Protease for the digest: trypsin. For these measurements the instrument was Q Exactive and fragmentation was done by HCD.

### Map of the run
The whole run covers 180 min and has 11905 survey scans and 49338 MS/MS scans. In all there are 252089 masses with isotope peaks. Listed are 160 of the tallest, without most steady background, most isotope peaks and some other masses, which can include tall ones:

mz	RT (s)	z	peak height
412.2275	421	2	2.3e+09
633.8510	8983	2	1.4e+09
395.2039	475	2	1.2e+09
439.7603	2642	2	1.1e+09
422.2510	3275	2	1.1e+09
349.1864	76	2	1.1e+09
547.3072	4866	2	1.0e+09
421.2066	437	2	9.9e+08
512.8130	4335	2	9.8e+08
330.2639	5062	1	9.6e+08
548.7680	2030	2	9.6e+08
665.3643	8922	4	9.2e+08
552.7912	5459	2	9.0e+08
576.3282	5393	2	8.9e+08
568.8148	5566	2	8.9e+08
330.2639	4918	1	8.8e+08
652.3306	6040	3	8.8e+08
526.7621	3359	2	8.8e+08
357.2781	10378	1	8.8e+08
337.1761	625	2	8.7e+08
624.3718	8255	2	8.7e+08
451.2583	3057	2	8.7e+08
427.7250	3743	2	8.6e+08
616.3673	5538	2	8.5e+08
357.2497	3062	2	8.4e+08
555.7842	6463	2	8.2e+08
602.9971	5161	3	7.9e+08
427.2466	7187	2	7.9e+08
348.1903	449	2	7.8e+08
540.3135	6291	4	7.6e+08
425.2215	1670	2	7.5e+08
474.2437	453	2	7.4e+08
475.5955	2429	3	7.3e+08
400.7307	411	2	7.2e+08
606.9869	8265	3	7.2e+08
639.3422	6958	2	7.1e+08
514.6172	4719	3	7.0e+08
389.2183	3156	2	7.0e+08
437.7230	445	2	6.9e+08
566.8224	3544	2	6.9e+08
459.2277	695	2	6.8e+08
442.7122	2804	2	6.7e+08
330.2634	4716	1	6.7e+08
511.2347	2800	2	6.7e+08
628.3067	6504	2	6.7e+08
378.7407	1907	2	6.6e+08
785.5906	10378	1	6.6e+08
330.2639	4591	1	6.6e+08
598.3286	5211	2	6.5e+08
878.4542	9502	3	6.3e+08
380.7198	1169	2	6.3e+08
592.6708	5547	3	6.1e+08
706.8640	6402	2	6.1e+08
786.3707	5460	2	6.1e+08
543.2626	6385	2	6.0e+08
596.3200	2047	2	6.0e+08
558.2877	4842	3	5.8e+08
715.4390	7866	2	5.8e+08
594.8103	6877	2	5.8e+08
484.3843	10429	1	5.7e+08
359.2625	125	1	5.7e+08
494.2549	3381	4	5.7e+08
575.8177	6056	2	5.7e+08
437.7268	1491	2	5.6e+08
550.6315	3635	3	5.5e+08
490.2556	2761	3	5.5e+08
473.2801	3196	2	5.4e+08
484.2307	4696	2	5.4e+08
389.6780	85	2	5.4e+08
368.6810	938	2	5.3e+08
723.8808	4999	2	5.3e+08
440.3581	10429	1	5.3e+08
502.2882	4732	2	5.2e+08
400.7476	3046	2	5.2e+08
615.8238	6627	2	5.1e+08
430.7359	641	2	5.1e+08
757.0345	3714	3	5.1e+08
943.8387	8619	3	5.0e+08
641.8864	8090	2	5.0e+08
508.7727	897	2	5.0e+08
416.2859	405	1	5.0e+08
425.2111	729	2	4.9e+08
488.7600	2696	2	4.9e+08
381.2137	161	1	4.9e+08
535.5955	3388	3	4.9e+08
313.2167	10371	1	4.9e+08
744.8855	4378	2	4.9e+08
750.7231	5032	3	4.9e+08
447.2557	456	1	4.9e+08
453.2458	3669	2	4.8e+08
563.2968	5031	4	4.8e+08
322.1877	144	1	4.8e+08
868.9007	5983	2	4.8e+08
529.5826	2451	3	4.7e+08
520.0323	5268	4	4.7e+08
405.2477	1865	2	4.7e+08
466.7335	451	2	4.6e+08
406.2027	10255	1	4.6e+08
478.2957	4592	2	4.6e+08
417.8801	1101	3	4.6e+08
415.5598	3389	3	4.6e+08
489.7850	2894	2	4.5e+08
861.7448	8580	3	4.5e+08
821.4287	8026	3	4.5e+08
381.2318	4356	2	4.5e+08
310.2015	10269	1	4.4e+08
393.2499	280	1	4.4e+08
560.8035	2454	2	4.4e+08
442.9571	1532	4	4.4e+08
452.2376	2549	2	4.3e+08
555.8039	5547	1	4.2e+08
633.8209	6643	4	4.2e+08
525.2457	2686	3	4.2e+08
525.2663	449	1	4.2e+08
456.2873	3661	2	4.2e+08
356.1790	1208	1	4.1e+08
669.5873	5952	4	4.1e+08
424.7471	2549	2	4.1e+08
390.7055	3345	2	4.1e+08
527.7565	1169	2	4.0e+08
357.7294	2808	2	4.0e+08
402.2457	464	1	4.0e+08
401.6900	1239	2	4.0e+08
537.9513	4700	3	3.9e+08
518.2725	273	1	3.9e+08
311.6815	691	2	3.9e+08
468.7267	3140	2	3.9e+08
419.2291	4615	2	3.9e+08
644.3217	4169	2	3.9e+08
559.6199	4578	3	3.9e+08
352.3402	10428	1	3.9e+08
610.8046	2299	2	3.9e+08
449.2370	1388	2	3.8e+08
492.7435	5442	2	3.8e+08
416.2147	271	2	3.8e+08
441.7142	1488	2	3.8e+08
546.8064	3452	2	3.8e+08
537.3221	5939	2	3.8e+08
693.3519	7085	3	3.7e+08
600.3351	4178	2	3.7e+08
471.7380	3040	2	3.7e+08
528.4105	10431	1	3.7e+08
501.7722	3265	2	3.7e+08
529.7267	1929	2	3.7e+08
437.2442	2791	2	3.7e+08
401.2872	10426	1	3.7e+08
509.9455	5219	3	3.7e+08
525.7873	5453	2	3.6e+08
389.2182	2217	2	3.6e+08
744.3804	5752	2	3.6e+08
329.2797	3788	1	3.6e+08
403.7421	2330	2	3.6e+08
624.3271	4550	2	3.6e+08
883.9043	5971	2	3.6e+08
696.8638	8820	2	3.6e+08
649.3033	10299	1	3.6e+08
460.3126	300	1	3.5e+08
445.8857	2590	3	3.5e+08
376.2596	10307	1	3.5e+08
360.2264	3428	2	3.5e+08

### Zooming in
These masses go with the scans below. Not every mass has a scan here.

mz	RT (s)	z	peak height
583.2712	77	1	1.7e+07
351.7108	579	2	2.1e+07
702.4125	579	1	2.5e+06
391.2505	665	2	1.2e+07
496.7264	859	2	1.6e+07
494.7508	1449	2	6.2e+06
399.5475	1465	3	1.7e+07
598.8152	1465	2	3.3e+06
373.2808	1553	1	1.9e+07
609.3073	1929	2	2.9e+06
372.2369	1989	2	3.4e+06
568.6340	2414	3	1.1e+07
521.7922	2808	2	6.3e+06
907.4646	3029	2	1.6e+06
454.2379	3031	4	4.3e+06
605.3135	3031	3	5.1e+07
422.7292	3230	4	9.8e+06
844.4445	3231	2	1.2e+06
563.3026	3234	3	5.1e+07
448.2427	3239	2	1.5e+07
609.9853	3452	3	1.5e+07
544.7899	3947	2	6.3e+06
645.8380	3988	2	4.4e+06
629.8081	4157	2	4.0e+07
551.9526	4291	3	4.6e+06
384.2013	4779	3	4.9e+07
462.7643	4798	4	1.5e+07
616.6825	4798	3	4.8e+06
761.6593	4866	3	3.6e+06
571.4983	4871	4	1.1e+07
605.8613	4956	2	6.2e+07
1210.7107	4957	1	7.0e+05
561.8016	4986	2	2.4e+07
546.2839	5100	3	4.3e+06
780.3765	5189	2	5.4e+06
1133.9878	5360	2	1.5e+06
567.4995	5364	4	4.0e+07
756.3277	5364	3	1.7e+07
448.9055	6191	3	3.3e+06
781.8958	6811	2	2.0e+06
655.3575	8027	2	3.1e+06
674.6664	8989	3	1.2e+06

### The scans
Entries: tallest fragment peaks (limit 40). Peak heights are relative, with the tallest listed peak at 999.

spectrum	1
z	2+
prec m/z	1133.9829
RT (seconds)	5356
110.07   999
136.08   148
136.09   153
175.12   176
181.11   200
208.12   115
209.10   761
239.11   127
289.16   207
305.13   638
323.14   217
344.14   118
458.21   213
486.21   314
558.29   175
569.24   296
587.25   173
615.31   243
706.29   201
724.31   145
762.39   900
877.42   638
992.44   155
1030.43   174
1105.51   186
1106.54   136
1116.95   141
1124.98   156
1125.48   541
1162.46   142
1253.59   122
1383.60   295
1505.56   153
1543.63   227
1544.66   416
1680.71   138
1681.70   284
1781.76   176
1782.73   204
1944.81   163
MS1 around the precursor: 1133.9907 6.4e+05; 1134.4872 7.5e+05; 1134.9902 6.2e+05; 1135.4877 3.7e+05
Fragment assignments:
175.12,y(1)
289.16,y(3)
558.29,y(6)
615.31,y(7)
762.39,y(8)
877.42,y(9)
992.44,y(10)
1105.51,y(11)
1383.60,y(13)
1543.63,y(14)
1680.71,y(15)
1781.76,y(16)
1944.81,y(17)
209.10,b(2)
323.14,b(3)
486.21,b(4)
587.25,b(5)
724.31,b(6)
1162.46,b(9)
1505.56,b(12)
305.13,b(3)-H2O
569.24,b(5)-H2O
706.29,b(6)-H2O
181.11,a(2)
458.21,a(4)
1124.98,prec-H2O++
1125.48,prec-NH3++
239.11,int(TH)
344.14,int(LDD)
110.07,immonium H
136.08,immonium Y
Best match: HANYTHC[Carbamidomethyl]MFLDDFGPTAGGR, 0.99

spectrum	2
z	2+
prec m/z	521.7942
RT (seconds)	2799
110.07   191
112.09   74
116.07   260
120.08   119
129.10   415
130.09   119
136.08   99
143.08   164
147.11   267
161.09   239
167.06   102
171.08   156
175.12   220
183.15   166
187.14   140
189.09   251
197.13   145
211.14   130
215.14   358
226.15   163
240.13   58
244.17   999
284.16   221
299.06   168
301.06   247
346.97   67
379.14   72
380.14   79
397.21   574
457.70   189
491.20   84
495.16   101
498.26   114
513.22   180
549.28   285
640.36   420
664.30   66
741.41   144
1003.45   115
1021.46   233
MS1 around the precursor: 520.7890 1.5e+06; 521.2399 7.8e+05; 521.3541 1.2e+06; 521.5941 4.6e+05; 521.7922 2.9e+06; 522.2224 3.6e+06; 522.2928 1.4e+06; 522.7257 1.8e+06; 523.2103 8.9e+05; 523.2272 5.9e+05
Fragment assignments:
147.11,y(1)
244.17,y(2)
640.36,y(6)
741.41,y(7)
189.09,b(2)
129.10,y(1)-H2O
130.09,y(1)-NH3
226.15,y(2)-H2O
171.08,b(2)-H2O
284.16,b(3)-H2O
161.09,a(2)
397.21,int(PLAD)
Best match: STLTPLADPK, 0.99

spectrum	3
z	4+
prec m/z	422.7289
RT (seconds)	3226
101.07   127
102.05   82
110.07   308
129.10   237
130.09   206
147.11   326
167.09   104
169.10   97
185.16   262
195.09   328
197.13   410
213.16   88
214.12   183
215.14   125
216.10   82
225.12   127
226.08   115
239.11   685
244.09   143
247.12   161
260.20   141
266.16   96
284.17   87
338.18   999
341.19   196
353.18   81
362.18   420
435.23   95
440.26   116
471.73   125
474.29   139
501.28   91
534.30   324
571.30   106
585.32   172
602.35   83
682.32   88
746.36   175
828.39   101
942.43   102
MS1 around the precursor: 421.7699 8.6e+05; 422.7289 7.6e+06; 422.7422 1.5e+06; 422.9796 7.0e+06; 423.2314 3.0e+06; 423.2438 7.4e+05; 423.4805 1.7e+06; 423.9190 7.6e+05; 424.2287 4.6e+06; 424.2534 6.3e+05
Fragment assignments:
147.11,y(1)
284.17,y(2)
341.19,y(3)
440.26,y(4)
571.30,y(5)
828.39,y(7)
942.43,y(8)
471.73,y(8)++
239.11,b(2)
338.18,b(3)
435.23,b(4)
534.30,b(5)
129.10,y(1)-H2O
130.09,y(1)-NH3
266.16,y(2)-H2O
682.32,y(6)-NH3
167.09,int(GH-CO)
185.16,int(VI-CO)
195.09,int(GH)
197.13,int(VP)
213.16,int(VI)
214.12,int(VN)
216.10,int(NE-CO)
226.08,int(NE-H2O)
244.09,int(NE)
101.07,immonium Q
102.05,immonium E
110.07,immonium H
Best match: THVPVIVNEQMVGHK, 0.99

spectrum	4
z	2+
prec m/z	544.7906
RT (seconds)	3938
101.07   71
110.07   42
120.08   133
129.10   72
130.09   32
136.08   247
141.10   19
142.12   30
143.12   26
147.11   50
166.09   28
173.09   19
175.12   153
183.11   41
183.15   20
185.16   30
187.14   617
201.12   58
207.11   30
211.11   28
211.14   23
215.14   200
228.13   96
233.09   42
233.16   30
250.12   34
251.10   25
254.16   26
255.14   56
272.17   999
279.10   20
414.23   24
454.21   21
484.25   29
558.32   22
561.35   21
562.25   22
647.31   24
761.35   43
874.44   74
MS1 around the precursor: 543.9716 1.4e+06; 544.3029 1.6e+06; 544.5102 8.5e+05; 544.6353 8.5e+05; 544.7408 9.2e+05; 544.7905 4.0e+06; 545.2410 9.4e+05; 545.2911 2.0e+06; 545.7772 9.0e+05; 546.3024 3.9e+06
Fragment assignments:
175.12,y(1)
272.17,y(2)
484.25,y(4)
647.31,y(5)
761.35,y(6)
874.44,y(7)
215.14,b(2)
254.16,y(2)-H2O
255.14,y(2)-NH3
187.14,a(2)
228.13,int(LN)
136.08,immonium Y
Best match: TILNYPDPR, 0.99

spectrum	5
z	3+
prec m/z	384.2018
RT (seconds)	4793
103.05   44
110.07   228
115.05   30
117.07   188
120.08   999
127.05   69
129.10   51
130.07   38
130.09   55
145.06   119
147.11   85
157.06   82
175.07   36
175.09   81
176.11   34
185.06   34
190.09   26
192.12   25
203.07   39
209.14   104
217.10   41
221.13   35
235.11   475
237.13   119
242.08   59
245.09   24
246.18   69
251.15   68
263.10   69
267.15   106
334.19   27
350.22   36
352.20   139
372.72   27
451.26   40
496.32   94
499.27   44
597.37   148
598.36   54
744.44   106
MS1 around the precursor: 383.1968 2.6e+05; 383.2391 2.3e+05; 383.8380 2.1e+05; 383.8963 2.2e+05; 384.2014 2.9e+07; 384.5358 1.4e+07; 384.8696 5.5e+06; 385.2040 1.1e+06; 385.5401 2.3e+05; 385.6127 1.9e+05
Fragment assignments:
147.11,y(1)
246.18,y(2)
192.12,y(3)++
496.32,y(4)
597.37,y(5)
744.44,y(6)
372.72,y(6)++
145.06,b(2)
129.10,y(1)-H2O
130.09,y(1)-NH3
127.05,b(2)-H2O
242.08,b(3)-H2O
117.07,a(2)
175.07,int(SD-CO)
185.06,int(SD-H2O)
203.07,int(SD)
209.14,int(HV-CO)
235.11,int(DF-CO)
237.13,int(HV)
251.15,int(LH)
263.10,int(DF)
334.19,int(TLH-H2O)
350.22,int(LHV)
352.20,int(TLH)
451.26,int(TLHV)
499.27,int(FTLH)
110.07,immonium H
120.08,immonium F
Best match: GSDFFTLHVK, 0.99

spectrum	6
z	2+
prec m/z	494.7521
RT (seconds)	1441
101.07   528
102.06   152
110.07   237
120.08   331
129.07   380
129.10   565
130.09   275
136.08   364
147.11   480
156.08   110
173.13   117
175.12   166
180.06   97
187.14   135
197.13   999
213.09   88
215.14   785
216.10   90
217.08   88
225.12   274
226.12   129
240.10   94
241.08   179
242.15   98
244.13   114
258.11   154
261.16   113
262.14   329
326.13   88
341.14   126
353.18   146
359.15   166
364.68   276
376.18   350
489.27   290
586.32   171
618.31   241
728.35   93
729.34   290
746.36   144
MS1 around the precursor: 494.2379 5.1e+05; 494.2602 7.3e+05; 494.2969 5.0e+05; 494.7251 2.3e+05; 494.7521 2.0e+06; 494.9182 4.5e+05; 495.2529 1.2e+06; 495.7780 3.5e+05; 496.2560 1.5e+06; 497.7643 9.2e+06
Fragment assignments:
147.11,y(1)
261.16,y(2)
618.31,y(5)
258.11,b(3)
728.35,b(7)
129.10,y(1)-H2O
130.09,y(1)-NH3
244.13,y(2)-NH3
240.10,b(3)-H2O
353.18,b(4)-H2O
102.06,a(1)
Best match: EAGILDENK, 0.80 or something unlisted, 0.20

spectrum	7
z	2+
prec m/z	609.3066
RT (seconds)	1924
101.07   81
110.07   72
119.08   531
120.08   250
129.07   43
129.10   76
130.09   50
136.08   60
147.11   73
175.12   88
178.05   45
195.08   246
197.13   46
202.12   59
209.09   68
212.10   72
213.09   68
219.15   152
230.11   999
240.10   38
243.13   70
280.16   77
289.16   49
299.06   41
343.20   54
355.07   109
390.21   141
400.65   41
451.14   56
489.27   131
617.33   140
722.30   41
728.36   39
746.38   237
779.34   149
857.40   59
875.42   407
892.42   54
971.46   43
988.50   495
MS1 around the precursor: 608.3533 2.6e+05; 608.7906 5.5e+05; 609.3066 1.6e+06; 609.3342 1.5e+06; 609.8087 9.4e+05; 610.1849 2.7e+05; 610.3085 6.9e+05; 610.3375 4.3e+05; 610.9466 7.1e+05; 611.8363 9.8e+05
Fragment assignments:
175.12,y(1)
289.16,y(2)
390.21,y(3)
489.27,y(4)
617.33,y(5)
746.38,y(6)
875.42,y(7)
988.50,y(8)
230.11,b(2)
343.20,b(3)
728.36,y(6)-H2O
857.40,y(7)-H2O
212.10,b(2)-H2O
213.09,b(2)-NH3
202.12,a(2)
243.13,int(IE)
101.07,immonium Q
Best match: TQIEEQVTNR, 0.99

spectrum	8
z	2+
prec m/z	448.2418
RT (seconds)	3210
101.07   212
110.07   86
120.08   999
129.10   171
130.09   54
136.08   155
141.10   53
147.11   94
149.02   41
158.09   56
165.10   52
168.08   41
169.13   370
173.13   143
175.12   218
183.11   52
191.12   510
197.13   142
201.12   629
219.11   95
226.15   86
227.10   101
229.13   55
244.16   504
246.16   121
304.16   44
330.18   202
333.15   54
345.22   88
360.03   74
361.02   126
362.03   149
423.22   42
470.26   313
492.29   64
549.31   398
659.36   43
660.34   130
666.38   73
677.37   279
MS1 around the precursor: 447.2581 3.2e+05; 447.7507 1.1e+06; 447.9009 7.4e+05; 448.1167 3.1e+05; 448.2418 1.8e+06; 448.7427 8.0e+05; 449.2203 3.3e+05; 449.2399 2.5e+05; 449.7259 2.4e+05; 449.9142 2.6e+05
Fragment assignments:
175.12,y(1)
246.16,y(2)
345.22,y(3)
492.29,y(4)
549.31,y(5)
677.37,y(6)
219.11,b(2)
158.09,y(1)-NH3
229.13,y(2)-NH3
660.34,y(6)-NH3
191.12,a(2)
304.16,int(GFV)
333.15,int(FQG)
101.07,immonium Q
120.08,immonium F
Best match: AFQGFVAR, 0.98

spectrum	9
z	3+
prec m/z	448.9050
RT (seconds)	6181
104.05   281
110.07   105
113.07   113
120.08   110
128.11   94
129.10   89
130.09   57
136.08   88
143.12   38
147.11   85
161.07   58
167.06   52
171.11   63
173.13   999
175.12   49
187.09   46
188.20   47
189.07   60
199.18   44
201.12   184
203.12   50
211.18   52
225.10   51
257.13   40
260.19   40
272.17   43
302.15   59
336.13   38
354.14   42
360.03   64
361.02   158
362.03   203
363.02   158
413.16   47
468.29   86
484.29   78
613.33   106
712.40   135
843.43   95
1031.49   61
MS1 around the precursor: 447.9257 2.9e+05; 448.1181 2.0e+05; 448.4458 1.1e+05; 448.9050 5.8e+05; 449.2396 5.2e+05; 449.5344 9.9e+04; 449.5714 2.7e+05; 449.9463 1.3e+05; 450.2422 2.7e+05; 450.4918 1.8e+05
Fragment assignments:
147.11,y(1)
260.19,y(2)
484.29,y(4)
613.33,y(5)
712.40,y(6)
843.43,y(7)
1031.49,y(9)
201.12,b(2)
129.10,y(1)-H2O
130.09,y(1)-NH3
173.13,a(2)
143.12,int(IG-CO)
161.07,int(GM-CO)
171.11,int(IG)
189.07,int(GM)
225.10,int(SH)
302.15,int(IGM)
336.13,int(ESH-H2O)
354.14,int(ESH)
104.05,immonium M
110.07,immonium H
Best match: SIIGMMVESHLK, 0.99

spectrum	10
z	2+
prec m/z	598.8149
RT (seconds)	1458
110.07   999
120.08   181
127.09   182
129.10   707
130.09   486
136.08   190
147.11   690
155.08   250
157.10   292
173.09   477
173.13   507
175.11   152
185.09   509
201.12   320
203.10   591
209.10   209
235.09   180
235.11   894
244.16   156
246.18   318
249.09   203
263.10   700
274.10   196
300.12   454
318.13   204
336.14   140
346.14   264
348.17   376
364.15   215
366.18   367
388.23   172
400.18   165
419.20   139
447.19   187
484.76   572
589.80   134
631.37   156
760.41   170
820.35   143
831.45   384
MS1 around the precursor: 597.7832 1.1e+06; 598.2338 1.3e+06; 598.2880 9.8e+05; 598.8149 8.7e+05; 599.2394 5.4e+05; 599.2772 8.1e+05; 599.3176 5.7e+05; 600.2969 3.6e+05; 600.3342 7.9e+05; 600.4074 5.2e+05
Fragment assignments:
147.11,y(1)
246.18,y(2)
631.37,y(7)
760.41,y(8)
831.45,y(9)
484.76,y(10)++
366.18,b(3)
129.10,y(1)-H2O
130.09,y(1)-NH3
348.17,b(3)-H2O
419.20,b(4)-H2O
820.35,b(9)-H2O
201.12,a(2)
589.80,prec-H2O++
110.07,immonium H
Best match: EVHAEAGSGLVK, 0.99

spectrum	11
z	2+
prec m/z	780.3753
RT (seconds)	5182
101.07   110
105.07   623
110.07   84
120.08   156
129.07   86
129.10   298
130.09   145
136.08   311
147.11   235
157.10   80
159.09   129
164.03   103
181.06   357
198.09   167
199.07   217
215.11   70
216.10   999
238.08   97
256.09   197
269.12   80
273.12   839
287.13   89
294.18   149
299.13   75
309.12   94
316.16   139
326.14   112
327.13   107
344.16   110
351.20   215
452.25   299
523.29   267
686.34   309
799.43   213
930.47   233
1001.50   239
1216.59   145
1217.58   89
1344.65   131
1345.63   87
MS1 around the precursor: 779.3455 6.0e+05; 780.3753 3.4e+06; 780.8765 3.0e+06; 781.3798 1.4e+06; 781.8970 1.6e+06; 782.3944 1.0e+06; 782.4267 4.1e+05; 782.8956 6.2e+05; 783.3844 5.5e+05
Fragment assignments:
147.11,y(1)
294.18,y(2)
351.20,y(3)
452.25,y(4)
523.29,y(5)
686.34,y(6)
799.43,y(7)
930.47,y(8)
1001.50,y(9)
1216.59,y(11)
1344.65,y(13)
216.10,b(2)
273.12,b(3)
344.16,b(4)
129.10,y(1)-H2O
130.09,y(1)-NH3
198.09,b(2)-H2O
199.07,b(2)-NH3
256.09,b(3)-NH3
326.14,b(4)-H2O
327.13,b(4)-NH3
316.16,a(4)
129.07,int(GA)
269.12,int(ASQ-H2O)
287.13,int(ASQ)
101.07,immonium Q
120.08,immonium F
136.08,immonium Y
Best match: SQGASQAMLYATGFK, 0.99

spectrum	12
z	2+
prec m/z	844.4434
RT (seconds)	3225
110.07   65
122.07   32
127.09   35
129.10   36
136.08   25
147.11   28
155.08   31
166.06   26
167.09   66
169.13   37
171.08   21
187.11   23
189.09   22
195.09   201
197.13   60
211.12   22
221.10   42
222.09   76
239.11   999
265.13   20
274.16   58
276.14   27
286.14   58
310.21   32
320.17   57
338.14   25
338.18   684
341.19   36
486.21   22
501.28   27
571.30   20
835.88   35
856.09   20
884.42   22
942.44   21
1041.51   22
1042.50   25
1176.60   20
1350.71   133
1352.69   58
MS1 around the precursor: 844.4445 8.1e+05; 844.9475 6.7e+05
The same neutral mass as scan 3, in a different charge state and at about the same time. The peaks in common include that scan's b(2), b(3), y(1), y(3), y(5) and y(8).
Fragment assignments:
147.11,y(1)
341.19,y(3)
571.30,y(5)
942.44,y(8)
1041.51,y(9)
1350.71,y(12)
239.11,b(2)
338.18,b(3)
129.10,y(1)-H2O
221.10,b(2)-H2O
320.17,b(3)-H2O
211.12,a(2)
167.09,int(GH-CO)
169.13,int(VP-CO)
195.09,int(GH)
197.13,int(VP)
310.21,int(PVI)
110.07,immonium H
Best match: THVPVIVNEQMVGHK, 0.90

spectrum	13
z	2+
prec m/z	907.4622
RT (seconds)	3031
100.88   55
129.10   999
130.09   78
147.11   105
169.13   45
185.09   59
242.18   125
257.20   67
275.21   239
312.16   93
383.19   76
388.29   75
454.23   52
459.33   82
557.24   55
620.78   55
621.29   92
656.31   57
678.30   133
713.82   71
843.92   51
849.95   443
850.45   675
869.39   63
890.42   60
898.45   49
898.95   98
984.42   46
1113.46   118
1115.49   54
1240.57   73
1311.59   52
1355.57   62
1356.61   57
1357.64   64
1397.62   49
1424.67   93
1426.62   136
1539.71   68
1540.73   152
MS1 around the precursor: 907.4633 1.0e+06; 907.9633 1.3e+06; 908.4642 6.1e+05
Fragment assignments:
147.11,y(1)
275.21,y(2)
388.29,y(3)
459.33,y(4)
849.95,y(16)++
312.16,b(3)
383.19,b(4)
454.23,b(5)
869.39,b(9)
984.42,b(10)
1113.46,b(11)
557.24,b(11)++
1355.57,b(13)
678.30,b(13)++
1426.62,b(14)
713.82,b(14)++
1539.71,b(15)
129.10,y(1)-H2O
130.09,y(1)-NH3
257.20,y(2)-H2O
185.09,a(2)
898.45,prec-H2O++
898.95,prec-NH3++
850.45,y(16)++ iso1
Best match: DPVAAGSRDDEIEALKK, 0.99

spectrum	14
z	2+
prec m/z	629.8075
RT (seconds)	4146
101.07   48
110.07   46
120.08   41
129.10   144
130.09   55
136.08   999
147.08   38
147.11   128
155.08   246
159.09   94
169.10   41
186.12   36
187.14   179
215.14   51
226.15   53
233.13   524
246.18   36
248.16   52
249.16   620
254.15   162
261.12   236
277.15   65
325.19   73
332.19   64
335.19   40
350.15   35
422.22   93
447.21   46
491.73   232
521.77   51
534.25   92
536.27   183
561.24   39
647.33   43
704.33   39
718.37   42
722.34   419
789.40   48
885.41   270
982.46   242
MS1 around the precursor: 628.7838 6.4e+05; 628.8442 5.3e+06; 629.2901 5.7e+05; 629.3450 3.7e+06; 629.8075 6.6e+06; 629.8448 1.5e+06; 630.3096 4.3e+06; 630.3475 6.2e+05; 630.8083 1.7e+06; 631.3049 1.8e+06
Fragment assignments: no assignments
Best match: unknown

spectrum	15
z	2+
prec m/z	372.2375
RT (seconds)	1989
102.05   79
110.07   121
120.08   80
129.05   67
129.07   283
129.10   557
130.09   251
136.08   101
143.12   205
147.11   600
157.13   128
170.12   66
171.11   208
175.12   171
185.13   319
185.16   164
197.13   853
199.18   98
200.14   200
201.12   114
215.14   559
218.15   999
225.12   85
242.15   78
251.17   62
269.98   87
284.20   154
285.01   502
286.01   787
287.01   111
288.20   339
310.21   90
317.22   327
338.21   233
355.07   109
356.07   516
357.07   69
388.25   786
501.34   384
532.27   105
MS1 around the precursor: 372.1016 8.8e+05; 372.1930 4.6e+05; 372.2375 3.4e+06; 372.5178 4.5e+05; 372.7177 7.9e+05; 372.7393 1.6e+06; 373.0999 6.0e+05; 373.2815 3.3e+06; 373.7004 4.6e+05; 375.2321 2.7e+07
Fragment assignments:
147.11,y(1)
218.15,y(2)
317.22,y(3)
388.25,y(4)
501.34,y(5)
251.17,y(5)++
129.10,y(1)-H2O
130.09,y(1)-NH3
200.14,y(2)-H2O
201.12,y(2)-NH3
225.12,b(2)-H2O
338.21,b(3)-H2O
102.05,a(1)
215.14,a(2)
143.12,int(AV-CO)
157.13,int(IA-CO)
171.11,int(AV)
185.13,int(IA)
242.15,int(AVA)
284.20,int(IAV)
Best match: EIIAVAK, 0.95

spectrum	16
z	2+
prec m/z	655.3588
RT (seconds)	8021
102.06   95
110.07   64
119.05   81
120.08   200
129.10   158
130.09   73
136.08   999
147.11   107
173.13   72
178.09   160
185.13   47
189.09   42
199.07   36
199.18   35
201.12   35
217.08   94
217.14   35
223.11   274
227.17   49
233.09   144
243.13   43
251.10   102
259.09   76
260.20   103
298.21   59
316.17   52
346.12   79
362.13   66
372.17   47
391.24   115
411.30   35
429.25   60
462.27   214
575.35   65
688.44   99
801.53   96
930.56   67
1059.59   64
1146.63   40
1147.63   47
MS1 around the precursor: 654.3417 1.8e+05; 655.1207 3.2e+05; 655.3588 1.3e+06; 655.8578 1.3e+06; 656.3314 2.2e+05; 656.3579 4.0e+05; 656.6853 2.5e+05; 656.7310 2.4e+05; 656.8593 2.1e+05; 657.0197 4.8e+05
Fragment assignments:
147.11,y(1)
260.20,y(2)
391.24,y(3)
462.27,y(4)
575.35,y(5)
688.44,y(6)
801.53,y(7)
930.56,y(8)
251.10,b(2)
129.10,y(1)-H2O
130.09,y(1)-NH3
233.09,b(2)-H2O
362.13,b(3)-H2O
223.11,a(2)
185.13,int(IA)
189.09,int(SE-CO)
199.07,int(SE-H2O)
199.18,int(LL-CO)
217.08,int(SE)
227.17,int(LL)
243.13,int(EL)
259.09,int(EE)
298.21,int(LIA)
316.17,int(IAM)
346.12,int(SEE)
372.17,int(EEL)
411.30,int(LLIA)
429.25,int(LIAM)
102.06,immonium E
136.08,immonium Y
Best match: YSEELLIAMLK, 0.99

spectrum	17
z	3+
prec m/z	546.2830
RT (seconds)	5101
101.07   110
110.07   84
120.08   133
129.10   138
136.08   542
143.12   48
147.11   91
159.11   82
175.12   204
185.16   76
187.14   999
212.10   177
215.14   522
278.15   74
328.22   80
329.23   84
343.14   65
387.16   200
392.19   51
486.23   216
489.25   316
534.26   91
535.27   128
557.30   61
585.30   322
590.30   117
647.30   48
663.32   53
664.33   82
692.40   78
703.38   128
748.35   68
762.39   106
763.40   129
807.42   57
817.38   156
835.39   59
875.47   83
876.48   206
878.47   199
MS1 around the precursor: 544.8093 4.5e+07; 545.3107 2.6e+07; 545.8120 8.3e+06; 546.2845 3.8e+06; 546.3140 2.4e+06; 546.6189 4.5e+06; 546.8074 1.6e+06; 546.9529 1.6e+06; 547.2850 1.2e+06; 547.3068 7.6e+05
Fragment assignments:
147.11,y(1)
278.15,y(2)
392.19,y(3)
489.25,y(4)
590.30,y(5)
703.38,y(6)
387.16,b(3)
486.23,b(4)
585.30,b(5)
748.35,b(6)
835.39,b(7)
129.10,y(1)-H2O
817.38,b(7)-H2O
557.30,a(5)
343.14,int(PNM)
136.08,immonium Y
Best match: RDDVVYSVLTPNMK, 0.99

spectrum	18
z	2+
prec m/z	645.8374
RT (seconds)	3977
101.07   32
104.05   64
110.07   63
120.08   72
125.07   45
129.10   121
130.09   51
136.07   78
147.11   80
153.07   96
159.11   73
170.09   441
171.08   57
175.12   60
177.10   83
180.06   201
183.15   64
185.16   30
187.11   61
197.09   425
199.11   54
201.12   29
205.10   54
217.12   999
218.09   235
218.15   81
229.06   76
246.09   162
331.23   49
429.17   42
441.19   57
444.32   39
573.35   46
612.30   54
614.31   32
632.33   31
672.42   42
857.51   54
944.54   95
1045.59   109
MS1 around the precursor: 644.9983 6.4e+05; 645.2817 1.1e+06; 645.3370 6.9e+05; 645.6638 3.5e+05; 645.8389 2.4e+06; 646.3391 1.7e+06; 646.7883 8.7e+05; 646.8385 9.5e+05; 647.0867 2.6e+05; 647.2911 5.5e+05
Fragment assignments:
147.11,y(1)
218.15,y(2)
331.23,y(3)
444.32,y(4)
573.35,y(5)
672.42,y(6)
857.51,y(8)
944.54,y(9)
1045.59,y(10)
246.09,b(2)
129.10,y(1)-H2O
130.09,y(1)-NH3
201.12,y(2)-NH3
229.06,b(2)-NH3
218.09,a(2)
101.07,immonium Q
104.05,immonium M
Best match: NMTSGQVELLAK, 0.99

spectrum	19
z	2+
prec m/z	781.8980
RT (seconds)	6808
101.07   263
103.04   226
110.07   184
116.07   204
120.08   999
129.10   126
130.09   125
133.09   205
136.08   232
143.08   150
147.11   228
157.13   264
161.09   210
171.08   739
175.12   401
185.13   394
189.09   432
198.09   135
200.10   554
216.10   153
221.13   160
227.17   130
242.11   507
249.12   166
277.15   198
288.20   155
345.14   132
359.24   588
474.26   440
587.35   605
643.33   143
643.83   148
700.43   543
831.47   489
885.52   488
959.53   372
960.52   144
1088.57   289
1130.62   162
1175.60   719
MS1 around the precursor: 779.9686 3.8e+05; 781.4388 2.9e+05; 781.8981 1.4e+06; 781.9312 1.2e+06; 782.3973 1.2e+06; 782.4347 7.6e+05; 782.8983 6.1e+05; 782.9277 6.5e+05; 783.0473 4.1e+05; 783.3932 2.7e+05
Fragment assignments:
175.12,y(1)
288.20,y(2)
359.24,y(3)
474.26,y(4)
587.35,y(5)
700.43,y(6)
831.47,y(7)
959.53,y(8)
1088.57,y(9)
1175.60,y(10)
189.09,b(2)
643.33,y(11)-H2O++
643.83,y(11)-NH3++
171.08,b(2)-H2O
242.11,b(3)-H2O
161.09,a(2)
157.13,int(AL-CO)
185.13,int(AL)
198.09,int(QS-H2O)
200.10,int(AQ)
216.10,int(QS)
227.17,int(IL)
345.14,int(QSE)
101.07,immonium Q
Best match: STAQSEQMILDALR, 0.99

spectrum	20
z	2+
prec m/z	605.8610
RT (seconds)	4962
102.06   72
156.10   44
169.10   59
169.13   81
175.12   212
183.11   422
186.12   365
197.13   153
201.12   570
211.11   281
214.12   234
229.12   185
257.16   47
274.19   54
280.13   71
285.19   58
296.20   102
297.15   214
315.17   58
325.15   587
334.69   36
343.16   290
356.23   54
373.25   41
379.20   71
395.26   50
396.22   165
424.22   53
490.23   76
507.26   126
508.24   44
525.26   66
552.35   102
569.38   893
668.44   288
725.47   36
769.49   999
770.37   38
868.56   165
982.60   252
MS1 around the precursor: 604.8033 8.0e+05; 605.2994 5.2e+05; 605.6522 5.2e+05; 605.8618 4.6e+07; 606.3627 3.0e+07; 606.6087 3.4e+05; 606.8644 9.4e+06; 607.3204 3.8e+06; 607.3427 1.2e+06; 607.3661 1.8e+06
Fragment assignments:
175.12,y(1)
274.19,y(2)
373.25,y(3)
569.38,y(5)
285.19,y(5)++
668.44,y(6)
769.49,y(7)
868.56,y(8)
982.60,y(9)
229.12,b(2)
343.16,b(3)
257.16,y(2)-NH3
356.23,y(3)-NH3
552.35,y(5)-NH3
211.11,b(2)-H2O
325.15,b(3)-H2O
424.22,b(4)-H2O
525.26,b(5)-H2O
102.06,a(1)
201.12,a(2)
315.17,a(3)
169.13,int(VP-CO)
186.12,int(VN-CO)
197.13,int(VP)
214.12,int(VN)
296.20,int(VPV)
395.26,int(VPVV)
Best match: EVNVTVPVVVR, 0.99

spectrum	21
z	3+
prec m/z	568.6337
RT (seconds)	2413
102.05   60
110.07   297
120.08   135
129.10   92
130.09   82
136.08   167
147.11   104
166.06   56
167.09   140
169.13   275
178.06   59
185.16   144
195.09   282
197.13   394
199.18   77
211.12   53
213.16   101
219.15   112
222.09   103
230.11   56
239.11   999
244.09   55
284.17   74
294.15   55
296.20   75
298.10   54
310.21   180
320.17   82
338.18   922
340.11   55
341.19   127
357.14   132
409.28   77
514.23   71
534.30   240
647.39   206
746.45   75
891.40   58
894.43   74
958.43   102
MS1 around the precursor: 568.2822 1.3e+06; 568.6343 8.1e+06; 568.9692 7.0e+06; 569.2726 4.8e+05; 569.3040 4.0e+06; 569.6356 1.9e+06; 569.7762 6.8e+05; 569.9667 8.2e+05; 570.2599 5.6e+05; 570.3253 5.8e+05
Relative to scan 3, this peptide measures about 15.99 Da heavier. The peaks in common include scan 3's b(2), b(3), b(5), y(1), y(2) and y(3). Shifted by that mass: that scan's y(8) to 958.43.
Fragment assignments:
147.11,y(1)
284.17,y(2)
341.19,y(3)
294.15,y(5)++
958.43,y(8)
239.11,b(2)
338.18,b(3)
534.30,b(5)
647.39,b(6)
746.45,b(7)
129.10,y(1)-H2O
130.09,y(1)-NH3
320.17,b(3)-H2O
211.12,a(2)
167.09,int(GH-CO)
169.13,int(VP-CO)
185.16,int(VI-CO)
195.09,int(GH)
197.13,int(VP)
213.16,int(VI)
244.09,int(NE)
296.20,int(VPV)
310.21,int(PVI)
409.28,int(VPVI)
102.05,immonium E
110.07,immonium H
Best match: THVPVIVNEQM[Oxidation]VGHK, 0.99

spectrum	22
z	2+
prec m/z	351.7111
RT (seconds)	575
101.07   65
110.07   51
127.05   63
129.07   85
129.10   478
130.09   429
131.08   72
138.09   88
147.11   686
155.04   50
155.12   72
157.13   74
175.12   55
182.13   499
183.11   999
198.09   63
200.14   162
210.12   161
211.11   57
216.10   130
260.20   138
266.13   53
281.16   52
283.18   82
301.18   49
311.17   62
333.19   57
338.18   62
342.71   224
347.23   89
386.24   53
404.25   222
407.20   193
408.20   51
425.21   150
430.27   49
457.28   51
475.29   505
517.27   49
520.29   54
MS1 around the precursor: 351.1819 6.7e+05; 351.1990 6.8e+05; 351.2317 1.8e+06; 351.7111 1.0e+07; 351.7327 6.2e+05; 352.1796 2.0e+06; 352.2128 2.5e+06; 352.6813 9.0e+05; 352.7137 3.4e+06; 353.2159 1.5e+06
Fragment assignments:
147.11,y(1)
260.20,y(2)
347.23,y(3)
404.25,y(4)
475.29,y(5)
129.10,y(1)-H2O
130.09,y(1)-NH3
386.24,y(4)-H2O
457.28,y(5)-H2O
210.12,b(2)-H2O
211.11,b(2)-NH3
281.16,b(3)-H2O
338.18,b(4)-H2O
425.21,b(5)-H2O
101.07,a(1)
200.14,a(2)
342.71,prec-H2O++
129.07,int(AG)
198.09,int(AGS-H2O)
216.10,int(AGS)
Best match: QVAGSLK, 0.99

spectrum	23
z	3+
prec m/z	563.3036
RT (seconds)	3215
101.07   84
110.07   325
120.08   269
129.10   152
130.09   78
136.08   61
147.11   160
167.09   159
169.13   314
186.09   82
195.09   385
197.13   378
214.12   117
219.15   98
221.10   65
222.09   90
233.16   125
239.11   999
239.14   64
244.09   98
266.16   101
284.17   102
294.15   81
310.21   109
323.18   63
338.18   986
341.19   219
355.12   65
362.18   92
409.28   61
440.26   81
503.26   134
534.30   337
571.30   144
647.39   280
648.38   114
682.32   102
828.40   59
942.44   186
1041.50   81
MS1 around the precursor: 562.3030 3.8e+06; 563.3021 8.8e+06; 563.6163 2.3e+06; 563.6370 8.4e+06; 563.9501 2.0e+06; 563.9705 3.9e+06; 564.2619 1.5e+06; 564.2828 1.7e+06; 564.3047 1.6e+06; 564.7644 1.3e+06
Same neutral mass as scan 3, at another charge and at about the same time. Recurring here: that scan's b(5), y(1), y(2), y(3), y(4), y(5), y(7) and y(8).
Fragment assignments:
147.11,y(1)
284.17,y(2)
341.19,y(3)
440.26,y(4)
571.30,y(5)
828.40,y(7)
942.44,y(8)
1041.50,y(9)
239.11,b(2)
338.18,b(3)
534.30,b(5)
647.39,b(6)
129.10,y(1)-H2O
130.09,y(1)-NH3
266.16,y(2)-H2O
323.18,y(3)-H2O
682.32,y(6)-NH3
221.10,b(2)-H2O
167.09,int(GH-CO)
169.13,int(VP-CO)
195.09,int(GH)
197.13,int(VP)
214.12,int(VN)
244.09,int(NE)
294.15,int(VGH)
310.21,int(PVI)
409.28,int(VPVI)
101.07,immonium Q
110.07,immonium H
Best match: THVPVIVNEQMVGHK, 0.99

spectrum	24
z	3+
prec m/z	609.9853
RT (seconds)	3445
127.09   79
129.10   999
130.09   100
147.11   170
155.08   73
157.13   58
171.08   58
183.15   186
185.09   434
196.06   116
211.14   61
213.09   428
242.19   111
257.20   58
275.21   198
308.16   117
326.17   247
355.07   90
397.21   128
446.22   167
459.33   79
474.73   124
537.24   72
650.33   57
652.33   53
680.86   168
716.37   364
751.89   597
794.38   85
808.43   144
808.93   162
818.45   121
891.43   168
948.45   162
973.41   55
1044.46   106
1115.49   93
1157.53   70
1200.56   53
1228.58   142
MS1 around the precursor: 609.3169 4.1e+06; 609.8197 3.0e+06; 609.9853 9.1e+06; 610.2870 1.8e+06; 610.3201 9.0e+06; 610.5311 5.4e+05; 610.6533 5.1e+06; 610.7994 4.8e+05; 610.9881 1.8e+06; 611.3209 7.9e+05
Fragment assignments: no assignments
Best match: none found

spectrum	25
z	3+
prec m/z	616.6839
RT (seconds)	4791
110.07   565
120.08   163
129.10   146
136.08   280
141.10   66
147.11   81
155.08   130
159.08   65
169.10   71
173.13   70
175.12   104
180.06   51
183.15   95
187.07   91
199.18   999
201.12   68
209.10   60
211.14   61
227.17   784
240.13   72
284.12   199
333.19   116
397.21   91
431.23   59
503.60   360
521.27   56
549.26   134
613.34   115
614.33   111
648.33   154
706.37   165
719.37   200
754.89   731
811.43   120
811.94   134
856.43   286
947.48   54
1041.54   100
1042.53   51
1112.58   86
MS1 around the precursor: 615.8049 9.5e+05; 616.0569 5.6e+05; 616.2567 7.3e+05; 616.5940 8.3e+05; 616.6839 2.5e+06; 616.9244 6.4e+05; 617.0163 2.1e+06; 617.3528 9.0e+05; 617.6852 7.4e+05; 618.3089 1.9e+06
Fragment assignments:
175.12,y(1)
333.19,y(3)
549.26,y(5)
648.33,y(6)
719.37,y(7)
856.43,y(8)
1041.54,y(9)
521.27,y(9)++
1112.58,y(10)
613.34,y(11)++
706.37,y(13)++
754.89,y(14)++
503.60,y(14)+++
811.43,y(15)++
227.17,b(2)
199.18,a(2)
155.08,int(PG)
159.08,int(GT)
183.15,int(LP-CO)
187.07,int(GE)
209.10,int(HA)
211.14,int(LP)
284.12,int(PGE)
397.21,int(LPGE)
110.07,immonium H
811.94,y(15)++ iso1
Best match: LILPGELAK[Carbamidomethyl]HAVSEGTR, 0.90

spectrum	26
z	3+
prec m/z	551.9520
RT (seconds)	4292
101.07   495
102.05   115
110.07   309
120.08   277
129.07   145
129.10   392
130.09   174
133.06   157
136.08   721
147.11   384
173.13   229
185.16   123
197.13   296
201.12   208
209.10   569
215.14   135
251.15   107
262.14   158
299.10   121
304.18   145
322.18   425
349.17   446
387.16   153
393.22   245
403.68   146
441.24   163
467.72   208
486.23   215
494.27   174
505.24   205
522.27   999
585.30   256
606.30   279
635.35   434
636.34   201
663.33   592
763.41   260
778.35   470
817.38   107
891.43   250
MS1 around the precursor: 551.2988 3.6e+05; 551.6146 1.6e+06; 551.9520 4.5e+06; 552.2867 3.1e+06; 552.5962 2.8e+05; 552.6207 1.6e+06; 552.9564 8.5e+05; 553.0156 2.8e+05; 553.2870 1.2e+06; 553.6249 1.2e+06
Fragment assignments:
147.11,y(1)
505.24,y(4)
606.30,y(5)
387.16,b(3)
486.23,b(4)
585.30,b(5)
129.10,y(1)-H2O
130.09,y(1)-NH3
441.24,y(4)-CH4SO
817.38,b(7)-H2O
136.08,immonium Y
Best match: RDDVVYSVLTPNM[Oxidation]K isolated at M+1, 0.70 or RDDVVYSVLTP[Oxidation]NMK isolated at M+1, 0.10 or something unlisted, 0.20

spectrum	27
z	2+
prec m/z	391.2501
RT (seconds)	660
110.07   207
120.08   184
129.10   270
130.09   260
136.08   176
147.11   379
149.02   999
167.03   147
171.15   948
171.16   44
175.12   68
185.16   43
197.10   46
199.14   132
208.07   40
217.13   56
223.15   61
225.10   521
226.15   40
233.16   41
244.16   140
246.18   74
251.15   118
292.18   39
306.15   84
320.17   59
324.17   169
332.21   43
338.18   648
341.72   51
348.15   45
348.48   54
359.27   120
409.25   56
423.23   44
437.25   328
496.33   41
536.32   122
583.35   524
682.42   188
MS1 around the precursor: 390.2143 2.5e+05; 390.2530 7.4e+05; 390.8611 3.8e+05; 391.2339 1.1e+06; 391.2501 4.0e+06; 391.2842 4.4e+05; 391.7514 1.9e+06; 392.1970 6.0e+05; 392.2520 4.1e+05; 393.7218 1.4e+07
Fragment assignments:
147.11,y(1)
246.18,y(2)
359.27,y(3)
496.33,y(4)
583.35,y(5)
292.18,y(5)++
682.42,y(6)
341.72,y(6)++
199.14,b(2)
423.23,b(4)
536.32,b(5)
129.10,y(1)-H2O
130.09,y(1)-NH3
171.15,a(2)
197.10,int(SH-CO)
223.15,int(HL-CO)
225.10,int(SH)
251.15,int(HL)
306.15,int(VSH-H2O)
320.17,int(SHL-H2O)
324.17,int(VSH)
338.18,int(SHL)
437.25,int(VSHL)
110.07,immonium H
Best match: VVSHLVK, 0.99

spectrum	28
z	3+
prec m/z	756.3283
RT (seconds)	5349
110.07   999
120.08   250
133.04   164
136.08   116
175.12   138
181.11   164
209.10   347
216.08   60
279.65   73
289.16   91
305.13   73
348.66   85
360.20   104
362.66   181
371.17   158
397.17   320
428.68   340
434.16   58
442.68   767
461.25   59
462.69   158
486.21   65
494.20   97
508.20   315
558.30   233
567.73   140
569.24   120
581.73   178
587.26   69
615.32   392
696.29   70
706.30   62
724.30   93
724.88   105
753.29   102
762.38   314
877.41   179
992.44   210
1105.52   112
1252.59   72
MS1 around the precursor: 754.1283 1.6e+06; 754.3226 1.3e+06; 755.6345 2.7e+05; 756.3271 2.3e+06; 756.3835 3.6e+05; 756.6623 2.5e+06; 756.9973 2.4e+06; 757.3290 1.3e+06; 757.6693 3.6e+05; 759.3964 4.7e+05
The same neutral mass as scan 1, in a different charge state and at about the same time. Shared peaks include that scan's y(1), y(3), y(6), y(7), y(8), y(9), y(10) and y(11).
Fragment assignments:
175.12,y(1)
289.16,y(3)
360.20,y(4)
461.25,y(5)
558.30,y(6)
279.65,y(6)++
615.32,y(7)
762.38,y(8)
877.41,y(9)
992.44,y(10)
1105.52,y(11)
1252.59,y(12)
209.10,b(2)
486.21,b(4)
587.26,b(5)
362.66,b(6)++
442.68,b(7)++
508.20,b(8)++
581.73,b(9)++
753.29,b(12)++
305.13,b(3)-H2O
569.24,b(5)-H2O
706.30,b(6)-H2O
434.16,b(7)-NH3++
181.11,a(2)
110.07,immonium H
120.08,immonium F
133.04,immonium C(cam)
136.08,immonium Y
Best match: HANYTHC[Carbamidomethyl]MFLDDFGPTAGGR, 0.99

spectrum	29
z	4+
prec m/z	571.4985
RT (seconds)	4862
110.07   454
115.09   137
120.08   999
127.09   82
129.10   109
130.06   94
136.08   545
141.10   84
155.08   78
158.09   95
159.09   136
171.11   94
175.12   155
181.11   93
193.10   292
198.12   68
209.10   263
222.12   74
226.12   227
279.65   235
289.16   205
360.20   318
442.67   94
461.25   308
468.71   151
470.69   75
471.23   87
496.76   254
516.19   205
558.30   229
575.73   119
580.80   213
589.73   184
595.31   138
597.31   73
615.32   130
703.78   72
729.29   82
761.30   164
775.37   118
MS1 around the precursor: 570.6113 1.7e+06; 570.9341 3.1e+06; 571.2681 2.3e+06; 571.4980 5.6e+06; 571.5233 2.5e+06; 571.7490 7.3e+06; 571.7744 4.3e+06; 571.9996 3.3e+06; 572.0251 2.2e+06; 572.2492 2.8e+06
Compared with scan 28, the neutral mass is about 16.00 Da heavier. Recurring here: scan 28's b(7)++, y(1), y(3), y(4), y(5), y(6), y(6)++ and y(7). Shifted by that mass, divided by the ion's charge: that scan's b(8)++ to 516.19, b(9)++ to 589.73, b(12)++ to 761.30.
Fragment assignments:
175.12,y(1)
289.16,y(3)
360.20,y(4)
461.25,y(5)
558.30,y(6)
279.65,y(6)++
615.32,y(7)
209.10,b(2)
442.67,b(7)++
516.19,b(8)++
589.73,b(9)++
703.78,b(11)++
761.30,b(12)++
158.09,y(1)-NH3
222.12,y(5)-H2O++
597.31,y(7)-H2O
181.11,a(2)
127.09,int(GP-CO)
155.08,int(GP)
110.07,immonium H
120.08,immonium F
136.08,immonium Y
Best match: HANYTHC[Carbamidomethyl]M[Oxidation]FLDDFGPTAGGR, 0.99

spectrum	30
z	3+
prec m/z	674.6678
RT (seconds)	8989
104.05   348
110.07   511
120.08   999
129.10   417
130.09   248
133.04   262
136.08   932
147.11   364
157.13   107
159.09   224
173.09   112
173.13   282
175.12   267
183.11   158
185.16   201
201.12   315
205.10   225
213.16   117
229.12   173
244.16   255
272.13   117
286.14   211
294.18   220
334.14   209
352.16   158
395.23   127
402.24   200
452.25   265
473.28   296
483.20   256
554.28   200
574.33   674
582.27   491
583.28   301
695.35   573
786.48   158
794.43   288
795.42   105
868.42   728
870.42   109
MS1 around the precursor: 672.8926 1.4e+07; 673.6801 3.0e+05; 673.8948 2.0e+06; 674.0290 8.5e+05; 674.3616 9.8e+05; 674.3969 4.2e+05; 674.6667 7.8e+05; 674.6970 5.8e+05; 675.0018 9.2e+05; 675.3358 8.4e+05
Fragment assignments:
147.11,y(1)
294.18,y(2)
395.23,y(3)
452.25,y(4)
868.42,y(8)
483.20,b(4)
582.27,b(5)
695.35,b(6)
794.43,b(7)
129.10,y(1)-H2O
130.09,y(1)-NH3
554.28,a(5)
173.13,int(SI-CO)
183.11,int(SI-H2O)
185.16,int(VI-CO)
201.12,int(SI)
213.16,int(VI)
229.12,int(DL)
286.14,int(IGD)
352.16,int(VDH)
104.05,immonium M
110.07,immonium H
120.08,immonium F
133.04,immonium C(cam)
Best match: MVDHVIVC[Carbamidomethyl]SIGDLMGTFK, 0.99

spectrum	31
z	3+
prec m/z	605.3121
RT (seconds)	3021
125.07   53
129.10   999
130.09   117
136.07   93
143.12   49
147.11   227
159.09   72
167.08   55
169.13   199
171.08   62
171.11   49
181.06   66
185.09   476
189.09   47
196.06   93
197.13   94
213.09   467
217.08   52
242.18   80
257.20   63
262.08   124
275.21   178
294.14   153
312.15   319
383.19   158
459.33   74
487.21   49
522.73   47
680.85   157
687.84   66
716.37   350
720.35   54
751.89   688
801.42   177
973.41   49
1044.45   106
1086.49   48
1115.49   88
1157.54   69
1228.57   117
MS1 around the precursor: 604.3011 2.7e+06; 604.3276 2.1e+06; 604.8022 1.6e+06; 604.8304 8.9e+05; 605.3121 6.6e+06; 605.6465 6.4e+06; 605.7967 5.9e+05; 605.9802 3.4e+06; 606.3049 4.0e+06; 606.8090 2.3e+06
The same neutral mass as scan 13, at another charge and at about the same time. Recurring here: scan 13's b(3), b(4), y(1), y(2) and y(4).
Fragment assignments:
147.11,y(1)
275.21,y(2)
459.33,y(4)
680.85,y(12)++
716.37,y(13)++
751.89,y(14)++
801.42,y(15)++
213.09,b(2)
312.15,b(3)
383.19,b(4)
129.10,y(1)-H2O
130.09,y(1)-NH3
257.20,y(2)-H2O
294.14,b(3)-H2O
185.09,a(2)
143.12,int(VA-CO)
169.13,int(PV-CO)
171.11,int(VA)
197.13,int(PV)
242.18,int(LK)
Best match: DPVAAGSRDDEIEALKK, 0.90

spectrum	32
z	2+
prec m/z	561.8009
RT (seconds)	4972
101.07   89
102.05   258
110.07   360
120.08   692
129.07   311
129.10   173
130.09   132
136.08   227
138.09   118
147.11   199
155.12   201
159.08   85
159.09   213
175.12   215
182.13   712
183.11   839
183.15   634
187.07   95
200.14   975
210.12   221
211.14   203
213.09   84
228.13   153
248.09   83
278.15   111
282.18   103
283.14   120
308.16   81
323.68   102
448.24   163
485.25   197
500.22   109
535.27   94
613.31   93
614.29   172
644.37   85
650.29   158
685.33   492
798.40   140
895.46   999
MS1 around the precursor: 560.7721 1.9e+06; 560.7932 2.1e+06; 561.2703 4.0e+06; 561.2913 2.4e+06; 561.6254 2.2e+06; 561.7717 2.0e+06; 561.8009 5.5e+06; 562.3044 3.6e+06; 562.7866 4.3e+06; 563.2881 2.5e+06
Fragment assignments:
175.12,y(1)
485.25,y(3)
614.29,y(4)
685.33,y(5)
798.40,y(6)
895.46,y(7)
448.24,y(7)++
228.13,b(2)
210.12,b(2)-H2O
308.16,b(3)-NH3
101.07,a(1)
200.14,a(2)
183.15,int(PI-CO)
211.14,int(PI)
282.18,int(PIA)
102.05,immonium E
120.08,immonium F
136.08,immonium Y
Best match: QVPIAEFYR, 0.98

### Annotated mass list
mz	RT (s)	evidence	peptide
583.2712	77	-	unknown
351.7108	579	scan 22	QVAGSLK
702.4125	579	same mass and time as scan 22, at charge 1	QVAGSLK
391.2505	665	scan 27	VVSHLVK
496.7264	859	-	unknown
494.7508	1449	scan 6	EAGILDENK (uncertain)
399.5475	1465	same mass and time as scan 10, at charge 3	EVHAEAGSGLVK
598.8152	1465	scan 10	EVHAEAGSGLVK
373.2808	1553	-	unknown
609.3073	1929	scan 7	TQIEEQVTNR
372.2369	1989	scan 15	EIIAVAK
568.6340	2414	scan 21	THVPVIVNEQM[Oxidation]VGHK
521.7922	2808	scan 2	STLTPLADPK
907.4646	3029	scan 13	DPVAAGSRDDEIEALKK
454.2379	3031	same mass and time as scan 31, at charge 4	DPVAAGSRDDEIEALKK
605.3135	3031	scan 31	DPVAAGSRDDEIEALKK
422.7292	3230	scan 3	THVPVIVNEQMVGHK
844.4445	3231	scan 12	THVPVIVNEQMVGHK
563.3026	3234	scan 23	THVPVIVNEQMVGHK
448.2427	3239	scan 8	AFQGFVAR
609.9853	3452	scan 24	unknown
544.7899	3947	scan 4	TILNYPDPR
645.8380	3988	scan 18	NMTSGQVELLAK
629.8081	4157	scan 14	unknown
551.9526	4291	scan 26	RDDVVYSVLTPNM[Oxidation]K isolated at M+1 (site uncertain)
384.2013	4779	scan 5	GSDFFTLHVK
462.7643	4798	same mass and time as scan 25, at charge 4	LILPGELAK[Carbamidomethyl]HAVSEGTR
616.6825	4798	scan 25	LILPGELAK[Carbamidomethyl]HAVSEGTR
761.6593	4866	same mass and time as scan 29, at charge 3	HANYTHC[Carbamidomethyl]M[Oxidation]FLDDFGPTAGGR
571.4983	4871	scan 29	HANYTHC[Carbamidomethyl]M[Oxidation]FLDDFGPTAGGR
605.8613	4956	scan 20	EVNVTVPVVVR
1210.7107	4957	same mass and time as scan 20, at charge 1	EVNVTVPVVVR
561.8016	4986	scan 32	QVPIAEFYR
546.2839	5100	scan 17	RDDVVYSVLTPNMK
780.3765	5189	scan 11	SQGASQAMLYATGFK
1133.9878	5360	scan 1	HANYTHC[Carbamidomethyl]MFLDDFGPTAGGR
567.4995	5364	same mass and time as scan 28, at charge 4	HANYTHC[Carbamidomethyl]MFLDDFGPTAGGR
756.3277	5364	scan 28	HANYTHC[Carbamidomethyl]MFLDDFGPTAGGR
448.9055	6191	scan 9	SIIGMMVESHLK
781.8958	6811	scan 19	STAQSEQMILDALR
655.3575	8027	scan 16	YSEELLIAMLK
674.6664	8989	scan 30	MVDHVIVC[Carbamidomethyl]SIGDLMGTFK